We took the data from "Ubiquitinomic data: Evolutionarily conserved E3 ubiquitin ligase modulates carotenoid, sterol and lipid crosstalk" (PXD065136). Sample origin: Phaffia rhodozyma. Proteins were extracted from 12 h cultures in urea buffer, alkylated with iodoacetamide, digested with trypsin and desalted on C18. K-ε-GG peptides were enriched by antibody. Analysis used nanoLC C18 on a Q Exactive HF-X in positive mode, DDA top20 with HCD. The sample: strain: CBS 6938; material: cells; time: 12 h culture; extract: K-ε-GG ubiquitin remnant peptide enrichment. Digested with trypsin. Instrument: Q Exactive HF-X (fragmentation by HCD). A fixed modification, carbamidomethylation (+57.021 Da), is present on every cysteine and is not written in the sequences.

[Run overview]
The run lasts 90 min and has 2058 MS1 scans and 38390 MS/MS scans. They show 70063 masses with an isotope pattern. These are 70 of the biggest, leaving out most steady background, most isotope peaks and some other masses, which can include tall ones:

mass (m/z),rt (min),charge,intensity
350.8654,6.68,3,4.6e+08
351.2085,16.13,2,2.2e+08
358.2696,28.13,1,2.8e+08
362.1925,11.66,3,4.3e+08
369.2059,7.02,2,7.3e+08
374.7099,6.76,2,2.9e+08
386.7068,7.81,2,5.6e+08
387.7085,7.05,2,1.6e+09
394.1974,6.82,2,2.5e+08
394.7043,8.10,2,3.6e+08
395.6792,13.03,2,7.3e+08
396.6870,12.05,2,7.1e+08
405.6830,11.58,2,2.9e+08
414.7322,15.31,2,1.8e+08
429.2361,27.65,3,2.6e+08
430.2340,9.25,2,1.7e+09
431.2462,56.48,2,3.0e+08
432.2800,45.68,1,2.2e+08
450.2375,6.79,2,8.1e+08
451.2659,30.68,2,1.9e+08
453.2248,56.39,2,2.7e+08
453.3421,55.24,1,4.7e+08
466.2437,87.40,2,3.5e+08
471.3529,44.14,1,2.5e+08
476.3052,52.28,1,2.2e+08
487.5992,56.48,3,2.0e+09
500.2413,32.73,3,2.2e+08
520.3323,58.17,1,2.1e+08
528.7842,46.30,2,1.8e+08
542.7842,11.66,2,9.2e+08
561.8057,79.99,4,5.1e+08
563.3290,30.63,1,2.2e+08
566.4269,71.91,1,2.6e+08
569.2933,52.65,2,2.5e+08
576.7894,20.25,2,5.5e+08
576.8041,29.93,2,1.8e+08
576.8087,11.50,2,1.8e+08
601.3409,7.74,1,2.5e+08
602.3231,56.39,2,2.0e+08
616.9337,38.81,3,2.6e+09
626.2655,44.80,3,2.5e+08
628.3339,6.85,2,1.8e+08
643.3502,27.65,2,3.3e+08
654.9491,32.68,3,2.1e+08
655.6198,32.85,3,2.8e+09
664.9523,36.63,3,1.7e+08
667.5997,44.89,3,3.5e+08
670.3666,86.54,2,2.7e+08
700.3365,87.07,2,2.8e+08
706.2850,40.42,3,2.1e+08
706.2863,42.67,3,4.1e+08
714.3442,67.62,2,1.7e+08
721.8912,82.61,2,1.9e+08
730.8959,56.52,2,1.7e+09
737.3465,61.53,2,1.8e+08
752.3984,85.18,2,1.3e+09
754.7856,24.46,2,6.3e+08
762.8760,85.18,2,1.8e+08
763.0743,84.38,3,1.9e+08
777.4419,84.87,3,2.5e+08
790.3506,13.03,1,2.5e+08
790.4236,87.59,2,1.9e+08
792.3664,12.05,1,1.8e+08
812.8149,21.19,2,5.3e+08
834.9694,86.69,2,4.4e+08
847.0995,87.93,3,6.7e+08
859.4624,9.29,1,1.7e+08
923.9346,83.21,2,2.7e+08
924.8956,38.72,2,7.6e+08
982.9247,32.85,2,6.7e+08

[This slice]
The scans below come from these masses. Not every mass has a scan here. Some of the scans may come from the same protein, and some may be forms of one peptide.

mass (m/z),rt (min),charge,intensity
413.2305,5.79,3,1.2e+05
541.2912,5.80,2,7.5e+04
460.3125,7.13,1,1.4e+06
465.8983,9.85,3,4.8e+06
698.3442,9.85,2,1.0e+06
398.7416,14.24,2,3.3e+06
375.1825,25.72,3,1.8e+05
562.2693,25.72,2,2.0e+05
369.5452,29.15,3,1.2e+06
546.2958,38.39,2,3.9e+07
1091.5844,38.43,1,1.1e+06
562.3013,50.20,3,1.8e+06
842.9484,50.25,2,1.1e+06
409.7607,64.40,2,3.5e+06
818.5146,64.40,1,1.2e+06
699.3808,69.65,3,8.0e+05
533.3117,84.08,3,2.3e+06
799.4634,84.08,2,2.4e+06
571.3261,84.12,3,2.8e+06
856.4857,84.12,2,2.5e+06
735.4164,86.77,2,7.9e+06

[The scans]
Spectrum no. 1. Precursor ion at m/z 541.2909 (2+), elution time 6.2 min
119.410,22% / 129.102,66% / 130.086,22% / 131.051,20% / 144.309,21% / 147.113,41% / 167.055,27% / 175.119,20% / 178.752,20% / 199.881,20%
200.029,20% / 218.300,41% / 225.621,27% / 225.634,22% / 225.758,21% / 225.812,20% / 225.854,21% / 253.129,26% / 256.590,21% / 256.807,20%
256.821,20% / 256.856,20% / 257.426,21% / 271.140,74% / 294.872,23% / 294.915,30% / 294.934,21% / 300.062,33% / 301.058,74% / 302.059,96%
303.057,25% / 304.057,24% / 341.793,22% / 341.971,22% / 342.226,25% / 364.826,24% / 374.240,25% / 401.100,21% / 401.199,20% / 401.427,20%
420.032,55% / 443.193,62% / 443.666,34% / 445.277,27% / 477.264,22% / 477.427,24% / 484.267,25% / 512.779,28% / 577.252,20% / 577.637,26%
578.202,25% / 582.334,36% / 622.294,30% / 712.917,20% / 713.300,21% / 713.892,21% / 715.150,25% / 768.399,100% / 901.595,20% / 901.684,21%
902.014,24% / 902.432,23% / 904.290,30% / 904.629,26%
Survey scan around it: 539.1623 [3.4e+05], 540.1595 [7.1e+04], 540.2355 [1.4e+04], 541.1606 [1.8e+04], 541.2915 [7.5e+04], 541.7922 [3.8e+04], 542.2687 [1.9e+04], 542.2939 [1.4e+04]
Matches: {"AK[GG]GEHANLK": "fairly high, 90%"}
Fragment ions:
768.399: y7
129.102: y1-18
147.113: y1
582.334: y5
445.277: y4
374.240: y3
130.086: y1-17

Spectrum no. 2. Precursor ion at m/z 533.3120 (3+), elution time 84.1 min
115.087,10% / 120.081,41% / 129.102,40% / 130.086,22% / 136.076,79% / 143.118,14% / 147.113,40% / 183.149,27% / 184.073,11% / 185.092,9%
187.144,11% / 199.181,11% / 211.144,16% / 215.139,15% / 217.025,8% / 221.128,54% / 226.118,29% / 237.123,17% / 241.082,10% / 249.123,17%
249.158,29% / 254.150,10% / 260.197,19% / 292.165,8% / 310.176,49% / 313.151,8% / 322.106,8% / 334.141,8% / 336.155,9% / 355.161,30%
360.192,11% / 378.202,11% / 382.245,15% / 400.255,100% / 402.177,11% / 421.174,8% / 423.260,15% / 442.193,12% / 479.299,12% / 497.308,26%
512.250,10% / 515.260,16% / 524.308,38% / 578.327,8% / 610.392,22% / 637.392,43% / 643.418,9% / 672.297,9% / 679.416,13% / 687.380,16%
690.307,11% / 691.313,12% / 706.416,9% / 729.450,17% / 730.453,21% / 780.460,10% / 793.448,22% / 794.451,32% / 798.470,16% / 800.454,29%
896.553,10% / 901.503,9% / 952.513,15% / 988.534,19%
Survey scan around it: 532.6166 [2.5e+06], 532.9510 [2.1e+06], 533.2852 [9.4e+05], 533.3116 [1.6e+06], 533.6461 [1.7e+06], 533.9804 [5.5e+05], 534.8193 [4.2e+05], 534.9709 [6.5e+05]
Matches: {"KGTIPLSTYLTIYK": "high, 99%"}
Fragment ions:
400.255: b4
136.076: imm. Y
310.176: y2
637.392: y5
147.113: y1
129.102: y1-18
524.308: y4
249.158: b5^2+
800.454: y6
183.149: IP-28 internal
497.308: b5
610.392: b6
130.086: y1-17
988.534: y8
798.470: b8
211.144: IP internal
215.139: TI internal
423.260: y3
382.245: b4-18
679.416: b7-18
479.299: b5-18
360.192: TYL-18 internal
187.144: TI-28 internal
378.202: TYL internal
780.460: b8-18
901.503: y7
292.165: y2-18
Further peaks fit a co-eluting peptide: TFSPQEISSM[Oxidation]VLIK, charge 3, m/z 532.62; its peaks: b2 249.123, y2 260.197, b3 336.155, b6 690.307, y6 706.416, y7 793.448

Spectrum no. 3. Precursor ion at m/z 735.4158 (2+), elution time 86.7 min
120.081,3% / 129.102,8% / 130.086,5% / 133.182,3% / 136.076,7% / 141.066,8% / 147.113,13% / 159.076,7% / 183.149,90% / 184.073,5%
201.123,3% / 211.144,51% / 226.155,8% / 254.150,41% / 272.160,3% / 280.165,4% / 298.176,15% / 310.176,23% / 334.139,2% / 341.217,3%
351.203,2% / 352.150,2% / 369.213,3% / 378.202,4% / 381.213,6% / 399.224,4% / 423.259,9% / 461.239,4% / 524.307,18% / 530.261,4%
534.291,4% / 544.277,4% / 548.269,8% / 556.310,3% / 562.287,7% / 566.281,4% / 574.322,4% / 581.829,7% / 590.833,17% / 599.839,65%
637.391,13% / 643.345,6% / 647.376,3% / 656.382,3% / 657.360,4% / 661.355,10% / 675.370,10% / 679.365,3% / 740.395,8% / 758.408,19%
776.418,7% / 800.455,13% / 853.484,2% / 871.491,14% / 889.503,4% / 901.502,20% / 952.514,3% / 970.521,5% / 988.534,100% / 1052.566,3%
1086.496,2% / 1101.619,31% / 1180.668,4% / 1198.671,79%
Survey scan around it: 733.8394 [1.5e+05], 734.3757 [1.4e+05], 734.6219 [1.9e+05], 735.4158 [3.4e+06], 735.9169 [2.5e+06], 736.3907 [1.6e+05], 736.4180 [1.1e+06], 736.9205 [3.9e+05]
Compared with scan 2, the neutral mass is about 128.10 Da lighter. The peaks in common include that scan's y1, y2, y3, y4, y5, y6, y7 and y8. Shifted by that mass: that scan's b4 to 272.160 (b3 here), b5 to 369.213 (b4 here).
Matches: {"GTIPLSTYLTIYK": "high, 99%"}
Fragment ions:
988.534: y8
183.149: IP-28 internal
1198.671: y10
599.839: y10^2+
211.144: IP internal
254.150: b3-18
1101.619: y9
310.176: y2
901.502: y7
524.307: y4
590.833: y10-18^2+
298.176: PLS internal
800.455: y6
637.391: y5
147.113: y1
675.370: PLSTYL internal
423.259: y3
141.066: b2-18
129.102: y1-18
159.076: b2
136.076: imm. Y
562.287: PLSTY internal
130.086: y1-17
970.521: y8-18
399.224: PLST internal
280.165: PLS-18 internal
1180.668: y10-18
378.202: TYL internal
272.160: b3
201.123: LS internal
656.382: y11^2+
369.213: b4
341.217: a4
647.376: y11-18^2+
334.139: STY-18 internal
351.203: b4-18
352.150: STY internal

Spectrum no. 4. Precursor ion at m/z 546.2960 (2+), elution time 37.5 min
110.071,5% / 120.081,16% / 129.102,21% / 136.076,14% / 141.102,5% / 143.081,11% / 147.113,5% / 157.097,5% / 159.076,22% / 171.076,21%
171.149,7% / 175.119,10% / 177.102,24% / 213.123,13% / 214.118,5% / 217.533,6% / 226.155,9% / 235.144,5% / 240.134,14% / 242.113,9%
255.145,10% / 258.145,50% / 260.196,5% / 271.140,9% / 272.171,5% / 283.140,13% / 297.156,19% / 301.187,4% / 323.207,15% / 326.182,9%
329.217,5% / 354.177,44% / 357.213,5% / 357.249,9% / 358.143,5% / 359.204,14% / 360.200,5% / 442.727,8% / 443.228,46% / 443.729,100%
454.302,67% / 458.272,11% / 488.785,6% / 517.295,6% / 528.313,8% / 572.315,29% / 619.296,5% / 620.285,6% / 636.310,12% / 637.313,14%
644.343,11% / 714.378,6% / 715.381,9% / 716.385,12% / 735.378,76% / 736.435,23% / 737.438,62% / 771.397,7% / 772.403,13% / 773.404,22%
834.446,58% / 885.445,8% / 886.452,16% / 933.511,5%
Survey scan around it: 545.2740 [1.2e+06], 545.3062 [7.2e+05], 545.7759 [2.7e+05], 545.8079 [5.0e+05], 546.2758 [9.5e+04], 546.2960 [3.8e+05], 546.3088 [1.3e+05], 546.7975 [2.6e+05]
Matches: {"TGVVYNVSPR": "high, 99%"}
Fragment ions:
735.378: y6
834.446: y7
258.145: b3
572.315: y5
159.076: b2
136.076: imm. Y
359.204: y3
240.134: b3-18
458.272: y4
175.119: y1
255.145: y2-17
715.381: b7-18
272.171: y2
357.213: b4
329.217: a4
933.511: y8

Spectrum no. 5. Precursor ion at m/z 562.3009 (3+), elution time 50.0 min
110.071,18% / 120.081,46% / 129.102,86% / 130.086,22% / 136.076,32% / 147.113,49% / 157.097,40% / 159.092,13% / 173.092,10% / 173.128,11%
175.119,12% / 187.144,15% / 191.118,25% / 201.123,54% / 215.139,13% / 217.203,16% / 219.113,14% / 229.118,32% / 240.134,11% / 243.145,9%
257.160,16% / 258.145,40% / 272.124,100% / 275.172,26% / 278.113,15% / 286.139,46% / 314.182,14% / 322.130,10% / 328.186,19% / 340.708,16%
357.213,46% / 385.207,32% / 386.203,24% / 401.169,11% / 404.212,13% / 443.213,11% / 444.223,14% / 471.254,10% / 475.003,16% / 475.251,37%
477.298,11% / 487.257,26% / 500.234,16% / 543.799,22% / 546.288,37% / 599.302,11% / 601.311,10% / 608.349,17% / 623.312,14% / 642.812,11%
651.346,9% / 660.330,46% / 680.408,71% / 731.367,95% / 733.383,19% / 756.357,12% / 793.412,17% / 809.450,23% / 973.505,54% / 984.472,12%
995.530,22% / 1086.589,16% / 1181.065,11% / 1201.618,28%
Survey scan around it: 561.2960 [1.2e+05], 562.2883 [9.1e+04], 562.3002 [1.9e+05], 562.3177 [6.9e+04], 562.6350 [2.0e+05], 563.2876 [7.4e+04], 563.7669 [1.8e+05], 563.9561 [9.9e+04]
Matches: {"VGDIVDIK[GG]ANAAEQK": "high, 99%"}
Fragment ions:
272.124: b3
731.367: y7
129.102: a2
973.505: y8
201.123: DI-28 internal
147.113: y1
286.139: GDI internal
357.213: a4
660.330: y6
258.145: y2-17
157.097: b2
475.251: y4
546.288: y5
229.118: DI internal
385.207: b4
1201.618: y10
275.172: y2
487.257: y8^2+
386.203: y3-18
543.799: y9^2+
130.086: y1-17
328.186: DIV internal
793.412: y14^2+
257.160: y2-18
1086.589: y9
314.182: K[GG]A internal
404.212: y3
599.302: b6
443.213: DIVD internal
471.254: DIK[GG] internal
601.311: y10^2+

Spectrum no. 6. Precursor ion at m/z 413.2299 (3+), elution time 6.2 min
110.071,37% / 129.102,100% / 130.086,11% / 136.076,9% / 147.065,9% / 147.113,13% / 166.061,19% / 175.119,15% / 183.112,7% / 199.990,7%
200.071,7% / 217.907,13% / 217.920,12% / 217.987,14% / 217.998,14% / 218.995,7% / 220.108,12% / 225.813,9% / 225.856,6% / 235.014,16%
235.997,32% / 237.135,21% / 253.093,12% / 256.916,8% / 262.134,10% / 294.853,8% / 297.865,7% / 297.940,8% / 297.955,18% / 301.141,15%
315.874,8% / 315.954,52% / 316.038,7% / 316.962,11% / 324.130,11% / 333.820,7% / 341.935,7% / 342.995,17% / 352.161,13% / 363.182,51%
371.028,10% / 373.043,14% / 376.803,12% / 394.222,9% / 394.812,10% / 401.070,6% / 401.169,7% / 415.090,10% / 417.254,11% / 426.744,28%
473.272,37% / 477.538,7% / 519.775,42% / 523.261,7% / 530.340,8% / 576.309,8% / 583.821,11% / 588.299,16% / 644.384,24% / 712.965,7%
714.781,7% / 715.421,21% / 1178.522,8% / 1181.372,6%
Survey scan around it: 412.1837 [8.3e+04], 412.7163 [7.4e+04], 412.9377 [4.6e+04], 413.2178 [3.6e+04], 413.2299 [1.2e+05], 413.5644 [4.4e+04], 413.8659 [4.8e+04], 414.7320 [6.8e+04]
Matches: {"AKGEHANLK[GG]R": "high, 99%"}
Fragment ions:
519.775: y8^2+
110.071: imm. H
426.744: y6^2+
644.384: y4
715.421: y5
175.119: y1
324.130: GEH internal
417.254: y2
583.821: y9^2+
262.134: b5^2+
530.340: y3
183.112: b2-17
523.261: b5

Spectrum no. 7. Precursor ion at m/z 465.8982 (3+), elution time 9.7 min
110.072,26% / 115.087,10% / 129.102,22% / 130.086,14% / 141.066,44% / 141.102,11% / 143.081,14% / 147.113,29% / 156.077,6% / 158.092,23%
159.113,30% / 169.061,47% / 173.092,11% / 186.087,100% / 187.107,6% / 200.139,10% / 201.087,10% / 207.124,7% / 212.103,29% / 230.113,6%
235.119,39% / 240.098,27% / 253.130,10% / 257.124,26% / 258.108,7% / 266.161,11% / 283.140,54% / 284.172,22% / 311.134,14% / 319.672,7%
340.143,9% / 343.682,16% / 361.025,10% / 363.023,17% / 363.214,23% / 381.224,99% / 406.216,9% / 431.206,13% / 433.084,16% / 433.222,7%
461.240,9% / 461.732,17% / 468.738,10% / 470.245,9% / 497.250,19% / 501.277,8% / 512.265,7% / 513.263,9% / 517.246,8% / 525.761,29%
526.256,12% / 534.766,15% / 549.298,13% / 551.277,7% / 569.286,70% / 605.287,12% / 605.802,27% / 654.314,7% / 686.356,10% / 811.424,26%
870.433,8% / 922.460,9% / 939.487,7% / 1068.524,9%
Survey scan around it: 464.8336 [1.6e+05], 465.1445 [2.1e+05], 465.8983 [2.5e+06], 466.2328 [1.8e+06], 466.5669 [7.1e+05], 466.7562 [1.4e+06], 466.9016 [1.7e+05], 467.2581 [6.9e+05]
Matches: {"ANAAEQK[GG]GMPHK": "high, 99%"}
Fragment ions:
186.087: b2
381.224: y3
569.286: y5
169.061: b2-17
235.119: PH internal
525.761: y8-18^2+
147.113: y1
240.098: b3-17
605.802: y10^2+
811.424: y6
110.072: imm. H
257.124: b3
158.092: a2
363.214: y3-18
284.172: y2
129.102: y1-18
461.732: y7-17^2+
534.766: y8^2+
311.134: b4-17
130.086: y1-17
143.081: AA internal
431.206: K[GG]GM internal
526.256: y8-17^2+
266.161: y2-18
173.092: AE-28 internal
115.087: AA-28 internal
201.087: AE internal
922.460: y7-17
470.245: y7^2+
406.216: y6^2+
1068.524: y8
258.108: EQ internal
654.314: y11-17^2+
939.487: y7
207.124: PH-28 internal
512.265: y4
230.113: EQ-28 internal

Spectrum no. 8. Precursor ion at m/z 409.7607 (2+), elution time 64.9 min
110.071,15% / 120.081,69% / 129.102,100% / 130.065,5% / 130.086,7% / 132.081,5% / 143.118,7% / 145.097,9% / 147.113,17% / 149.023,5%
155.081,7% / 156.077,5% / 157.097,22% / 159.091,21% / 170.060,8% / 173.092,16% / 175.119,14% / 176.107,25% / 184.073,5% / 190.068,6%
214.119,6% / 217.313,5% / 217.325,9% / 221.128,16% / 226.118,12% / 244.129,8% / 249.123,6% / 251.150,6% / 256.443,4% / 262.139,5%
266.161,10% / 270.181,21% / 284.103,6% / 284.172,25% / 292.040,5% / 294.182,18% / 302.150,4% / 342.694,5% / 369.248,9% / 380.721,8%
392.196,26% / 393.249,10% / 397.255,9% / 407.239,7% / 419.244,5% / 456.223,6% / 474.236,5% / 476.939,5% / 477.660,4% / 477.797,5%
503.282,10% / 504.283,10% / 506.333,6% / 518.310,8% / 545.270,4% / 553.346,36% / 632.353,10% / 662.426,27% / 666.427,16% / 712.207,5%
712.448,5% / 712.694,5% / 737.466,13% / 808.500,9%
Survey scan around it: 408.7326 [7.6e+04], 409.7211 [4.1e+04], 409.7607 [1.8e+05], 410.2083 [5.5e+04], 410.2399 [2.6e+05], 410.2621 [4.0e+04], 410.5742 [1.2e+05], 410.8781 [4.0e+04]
Matches: {"GVGVIVFK": "high, 99%"}
Fragment ions:
129.102: a2
120.081: imm. F
662.426: y6
157.097: b2
270.181: GVI internal
294.182: y2
147.113: y1
393.249: y3
369.248: VGVI internal
130.086: y1-17
214.119: b3
506.333: y4
Further peaks fit a co-eluting peptide: FTATAALGVIHK, charge 3, m/z 410.24; its peaks: b2 249.123, y2 284.172, y3 397.255, y5 553.346, y6 666.427, y7 737.466, y8 808.500

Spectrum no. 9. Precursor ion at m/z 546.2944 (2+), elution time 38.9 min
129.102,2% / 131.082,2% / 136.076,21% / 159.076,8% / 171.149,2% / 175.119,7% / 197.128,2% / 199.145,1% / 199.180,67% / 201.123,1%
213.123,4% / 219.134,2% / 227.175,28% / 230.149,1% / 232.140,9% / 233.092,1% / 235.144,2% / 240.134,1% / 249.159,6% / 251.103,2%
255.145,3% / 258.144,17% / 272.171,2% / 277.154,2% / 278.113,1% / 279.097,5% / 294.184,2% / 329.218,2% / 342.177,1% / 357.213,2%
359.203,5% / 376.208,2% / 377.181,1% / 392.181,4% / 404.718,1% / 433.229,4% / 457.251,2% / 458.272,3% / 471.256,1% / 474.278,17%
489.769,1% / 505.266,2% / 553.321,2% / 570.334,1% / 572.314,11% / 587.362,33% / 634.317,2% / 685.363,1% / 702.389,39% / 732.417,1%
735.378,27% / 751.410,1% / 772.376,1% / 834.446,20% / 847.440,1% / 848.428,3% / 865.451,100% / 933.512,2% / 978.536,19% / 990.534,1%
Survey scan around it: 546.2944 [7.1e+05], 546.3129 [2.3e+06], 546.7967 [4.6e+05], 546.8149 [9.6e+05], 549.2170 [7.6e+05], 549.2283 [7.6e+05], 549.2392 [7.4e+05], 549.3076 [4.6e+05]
Same precursor as scan 4. The peaks in common include that scan's y1, y2, y3, y4, y5, y6, y7 and y8.
Matches: {"TGVVYNVSPR": "high, 99%"}
Fragment ions:
735.378: y6
136.076: imm. Y
834.446: y7
258.144: b3
572.314: y5
159.076: b2
175.119: y1
359.203: y3
458.272: y4
255.145: y2-17
272.171: y2
357.213: b4
634.317: b6
933.512: y8
329.218: a4
131.082: a2
342.177: y3-17
377.181: VYN internal
230.149: a3
990.534: y9
240.134: b3-18

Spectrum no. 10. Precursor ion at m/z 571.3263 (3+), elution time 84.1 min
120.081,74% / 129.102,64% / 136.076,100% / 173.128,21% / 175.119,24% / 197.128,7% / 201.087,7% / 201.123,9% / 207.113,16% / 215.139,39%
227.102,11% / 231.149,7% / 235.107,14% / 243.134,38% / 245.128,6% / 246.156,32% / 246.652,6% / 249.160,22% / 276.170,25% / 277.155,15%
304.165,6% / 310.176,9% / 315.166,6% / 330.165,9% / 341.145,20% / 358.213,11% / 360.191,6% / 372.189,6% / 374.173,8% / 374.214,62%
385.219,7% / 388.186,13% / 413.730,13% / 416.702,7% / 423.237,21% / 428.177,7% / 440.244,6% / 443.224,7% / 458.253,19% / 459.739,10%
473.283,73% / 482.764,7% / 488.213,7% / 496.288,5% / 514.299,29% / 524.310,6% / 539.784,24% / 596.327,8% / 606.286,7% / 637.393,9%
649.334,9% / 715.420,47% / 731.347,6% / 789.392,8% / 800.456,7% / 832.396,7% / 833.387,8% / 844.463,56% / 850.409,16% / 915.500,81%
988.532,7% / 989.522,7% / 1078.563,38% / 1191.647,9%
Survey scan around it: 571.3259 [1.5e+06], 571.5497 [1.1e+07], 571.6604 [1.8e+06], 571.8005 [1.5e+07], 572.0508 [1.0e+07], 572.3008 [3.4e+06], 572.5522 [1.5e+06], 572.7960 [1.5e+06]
Relative to scan 2, the neutral mass is about 114.04 Da heavier. The peaks in common include that scan's y2, y4, y5, y6 and y8. Moved by the same mass: scan 2's b4 to 514.299.
Matches: {"K[GG]GTIPLSTYLTIYK": "fairly high, 90%"}
Fragment ions:
136.076: imm. Y
129.102: y1-18
514.299: b4
310.176: y2
637.393: y5
988.532: y8
800.456: y6
524.310: y4
496.288: b4-18

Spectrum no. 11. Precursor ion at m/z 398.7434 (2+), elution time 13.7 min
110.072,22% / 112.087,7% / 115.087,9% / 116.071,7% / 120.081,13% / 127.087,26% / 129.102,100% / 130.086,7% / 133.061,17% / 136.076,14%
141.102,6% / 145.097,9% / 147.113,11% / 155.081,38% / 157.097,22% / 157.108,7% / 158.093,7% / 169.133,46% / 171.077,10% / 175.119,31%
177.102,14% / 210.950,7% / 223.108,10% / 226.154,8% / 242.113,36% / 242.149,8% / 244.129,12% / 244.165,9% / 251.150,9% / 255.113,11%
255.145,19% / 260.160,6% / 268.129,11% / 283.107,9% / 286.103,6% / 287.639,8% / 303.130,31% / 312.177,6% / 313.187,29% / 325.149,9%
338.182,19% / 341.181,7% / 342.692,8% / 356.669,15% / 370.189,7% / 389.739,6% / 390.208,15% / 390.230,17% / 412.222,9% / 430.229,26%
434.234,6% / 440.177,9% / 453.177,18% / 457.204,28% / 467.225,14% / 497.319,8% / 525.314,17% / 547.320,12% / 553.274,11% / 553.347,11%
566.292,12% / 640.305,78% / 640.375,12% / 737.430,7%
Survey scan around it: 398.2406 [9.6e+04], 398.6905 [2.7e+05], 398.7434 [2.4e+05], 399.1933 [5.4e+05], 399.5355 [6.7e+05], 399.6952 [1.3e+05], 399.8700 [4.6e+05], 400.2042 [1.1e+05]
Matches: {"RSPALPR": "fairly high, 90%"}
Fragment ions:
175.119: y1
255.145: y2-17
390.230: precursor-17^2+
525.314: b5
640.375: y6
553.347: y5
412.222: b4
497.319: a5
157.108: y1-18
158.093: y1-17
112.087: imm. R-17
312.177: y6-17^2+
389.739: precursor-18^2+

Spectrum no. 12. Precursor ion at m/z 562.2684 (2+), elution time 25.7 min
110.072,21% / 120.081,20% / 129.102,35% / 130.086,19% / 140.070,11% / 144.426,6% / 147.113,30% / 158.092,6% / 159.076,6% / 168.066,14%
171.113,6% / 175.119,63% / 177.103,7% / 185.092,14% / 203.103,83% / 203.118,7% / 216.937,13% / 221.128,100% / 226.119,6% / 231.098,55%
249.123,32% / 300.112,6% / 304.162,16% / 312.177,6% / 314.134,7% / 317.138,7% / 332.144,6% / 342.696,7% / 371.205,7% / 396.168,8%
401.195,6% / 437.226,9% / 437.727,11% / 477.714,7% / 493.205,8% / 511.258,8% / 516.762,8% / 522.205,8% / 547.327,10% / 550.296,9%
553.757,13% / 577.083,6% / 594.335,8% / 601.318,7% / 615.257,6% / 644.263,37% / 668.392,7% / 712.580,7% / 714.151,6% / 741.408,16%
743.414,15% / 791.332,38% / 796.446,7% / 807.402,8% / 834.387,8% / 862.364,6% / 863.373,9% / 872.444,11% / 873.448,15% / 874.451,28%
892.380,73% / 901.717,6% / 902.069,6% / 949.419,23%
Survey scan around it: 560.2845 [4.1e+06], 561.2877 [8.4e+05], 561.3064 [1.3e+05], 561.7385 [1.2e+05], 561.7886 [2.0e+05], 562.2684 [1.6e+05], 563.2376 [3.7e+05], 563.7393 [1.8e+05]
Matches: {"CRQEFLDR": "high, 98%"}
Fragment ions:
175.119: y1
949.419: b7
120.081: imm. F
553.757: precursor-17^2+
550.296: y4
834.387: b6
807.402: y6
317.138: b2
300.112: b2-17
158.092: y1-17

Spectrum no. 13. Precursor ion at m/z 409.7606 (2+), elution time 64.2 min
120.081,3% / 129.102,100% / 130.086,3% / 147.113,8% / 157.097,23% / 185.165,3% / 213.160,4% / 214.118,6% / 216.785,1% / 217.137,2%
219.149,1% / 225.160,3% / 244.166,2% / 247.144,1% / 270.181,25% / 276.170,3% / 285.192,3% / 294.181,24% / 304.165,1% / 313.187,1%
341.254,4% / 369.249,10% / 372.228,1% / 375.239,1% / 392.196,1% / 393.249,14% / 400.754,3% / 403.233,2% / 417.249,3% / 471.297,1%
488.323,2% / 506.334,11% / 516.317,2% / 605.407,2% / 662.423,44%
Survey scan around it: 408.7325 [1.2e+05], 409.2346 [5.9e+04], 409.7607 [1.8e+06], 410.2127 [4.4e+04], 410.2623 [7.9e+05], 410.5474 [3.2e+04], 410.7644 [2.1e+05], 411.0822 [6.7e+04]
Same precursor as scan 8. Shared peaks include scan 8's b2, b3, y1, y2, y3, y4 and y6.
Matches: {"GVGVIVFK": "high, 99%"}
Fragment ions:
129.102: a2
662.423: y6
270.181: GVI internal
294.181: y2
157.097: b2
393.249: y3
506.334: y4
369.249: VGVI internal
147.113: y1
214.118: b3
213.160: VI internal
276.170: y2-18
130.086: y1-17
185.165: VI-28 internal
120.081: imm. F
285.192: a4
400.754: precursor-18^2+
488.323: y4-18
605.407: y5
313.187: b4
219.149: VF-28 internal
375.239: y3-18
247.144: VF internal

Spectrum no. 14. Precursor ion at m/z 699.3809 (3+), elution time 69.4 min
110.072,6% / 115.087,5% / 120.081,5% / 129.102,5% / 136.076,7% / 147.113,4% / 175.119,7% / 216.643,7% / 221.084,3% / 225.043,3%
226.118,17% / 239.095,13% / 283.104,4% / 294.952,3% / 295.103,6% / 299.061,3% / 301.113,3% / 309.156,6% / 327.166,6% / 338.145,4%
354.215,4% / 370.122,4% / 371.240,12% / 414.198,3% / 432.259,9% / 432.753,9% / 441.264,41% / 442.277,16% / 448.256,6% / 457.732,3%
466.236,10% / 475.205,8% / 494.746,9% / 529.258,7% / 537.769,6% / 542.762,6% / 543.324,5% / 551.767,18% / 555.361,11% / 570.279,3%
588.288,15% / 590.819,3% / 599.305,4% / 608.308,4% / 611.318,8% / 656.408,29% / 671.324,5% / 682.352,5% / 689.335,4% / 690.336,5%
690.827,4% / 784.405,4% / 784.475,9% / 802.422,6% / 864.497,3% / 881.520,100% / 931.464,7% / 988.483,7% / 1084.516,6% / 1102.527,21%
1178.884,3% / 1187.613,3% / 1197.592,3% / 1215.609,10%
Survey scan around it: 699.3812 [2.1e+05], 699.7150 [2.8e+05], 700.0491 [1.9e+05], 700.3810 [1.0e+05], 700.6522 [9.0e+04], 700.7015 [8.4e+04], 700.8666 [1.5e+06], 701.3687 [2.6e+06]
Matches: {"EAHHITLEGNIPQTLAPVR": "high, 99%"}
Fragment ions:
881.520: y8
441.264: y8^2+
656.408: y6
1102.527: b10
551.767: b10^2+
226.118: PQ internal
442.277: y4
588.288: b5
371.240: y3
555.361: y5
1215.609: b11
466.236: b8^2+
432.259: y8-18^2+
432.753: y8-17^2+
494.746: b9^2+
475.205: b4
175.119: y1
931.464: b8
988.483: b9
110.072: imm. H
1084.516: b10-18
802.422: b7
542.762: b10-18^2+
327.166: PQT internal
309.156: PQT-18 internal
671.324: b6-18
784.405: b7-18
608.308: b11^2+
338.145: b3
599.305: b11-18^2+
689.335: b6
283.104: EGN-18 internal
354.215: y3-17
414.198: LEGN internal
1187.613: a11
301.113: EGN internal
864.497: y8-17
570.279: b5-18
1197.592: b11-18

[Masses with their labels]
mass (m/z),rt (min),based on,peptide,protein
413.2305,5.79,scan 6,AKGEHANLK[GG]R,60s ribosomal protein l21 (A0A0F7SSC6)
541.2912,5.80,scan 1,AK[GG]GEHANLK,60s ribosomal protein l21 (A0A0F7SSC6)
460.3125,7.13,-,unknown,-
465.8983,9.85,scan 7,ANAAEQK[GG]GMPHK,60s ribosomal protein l21 (A0A0F7SSC6)
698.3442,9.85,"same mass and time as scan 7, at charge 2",ANAAEQK[GG]GMPHK,60s ribosomal protein l21 (A0A0F7SSC6)
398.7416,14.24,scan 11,RSPALPR,60s ribosomal protein l21 (A0A0F7SSC6)
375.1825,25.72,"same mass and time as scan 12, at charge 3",CRQEFLDR,60s ribosomal protein l21 (A0A0F7SSC6)
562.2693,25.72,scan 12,CRQEFLDR,60s ribosomal protein l21 (A0A0F7SSC6)
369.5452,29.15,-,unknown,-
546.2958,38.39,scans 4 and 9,TGVVYNVSPR,60s ribosomal protein l21 (A0A0F7SSC6)
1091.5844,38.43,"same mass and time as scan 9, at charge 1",TGVVYNVSPR,60s ribosomal protein l21 (A0A0F7SSC6)
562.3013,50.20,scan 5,VGDIVDIK[GG]ANAAEQK,60s ribosomal protein l21 (A0A0F7SSC6)
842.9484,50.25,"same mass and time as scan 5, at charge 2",VGDIVDIK[GG]ANAAEQK,60s ribosomal protein l21 (A0A0F7SSC6)
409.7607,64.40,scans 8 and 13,GVGVIVFK,60s ribosomal protein l21 (A0A0F7SSC6)
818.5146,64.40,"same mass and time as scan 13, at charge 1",GVGVIVFK,60s ribosomal protein l21 (A0A0F7SSC6)
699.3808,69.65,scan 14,EAHHITLEGNIPQTLAPVR,60s ribosomal protein l21 (A0A0F7SSC6)
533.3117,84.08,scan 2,KGTIPLSTYLTIYK,60s ribosomal protein l21 (A0A0F7SSC6)
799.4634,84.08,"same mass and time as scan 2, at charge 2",KGTIPLSTYLTIYK,60s ribosomal protein l21 (A0A0F7SSC6)
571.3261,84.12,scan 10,K[GG]GTIPLSTYLTIYK,60s ribosomal protein l21 (A0A0F7SSC6)
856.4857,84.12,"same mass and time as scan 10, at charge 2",K[GG]GTIPLSTYLTIYK,60s ribosomal protein l21 (A0A0F7SSC6)
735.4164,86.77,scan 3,GTIPLSTYLTIYK,60s ribosomal protein l21 (A0A0F7SSC6)

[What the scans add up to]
- Scans 1, 2, 3, 4, 5, 6, 7, 8, 9, 10, 11, 12, 13 and 14: 11 peptides of 60s ribosomal protein l21 (A0A0F7SSC6, Phaffia rhodozyma). These scans cover residues 22-55, 61-78, 101-108 and 121-155 of its 160 residues.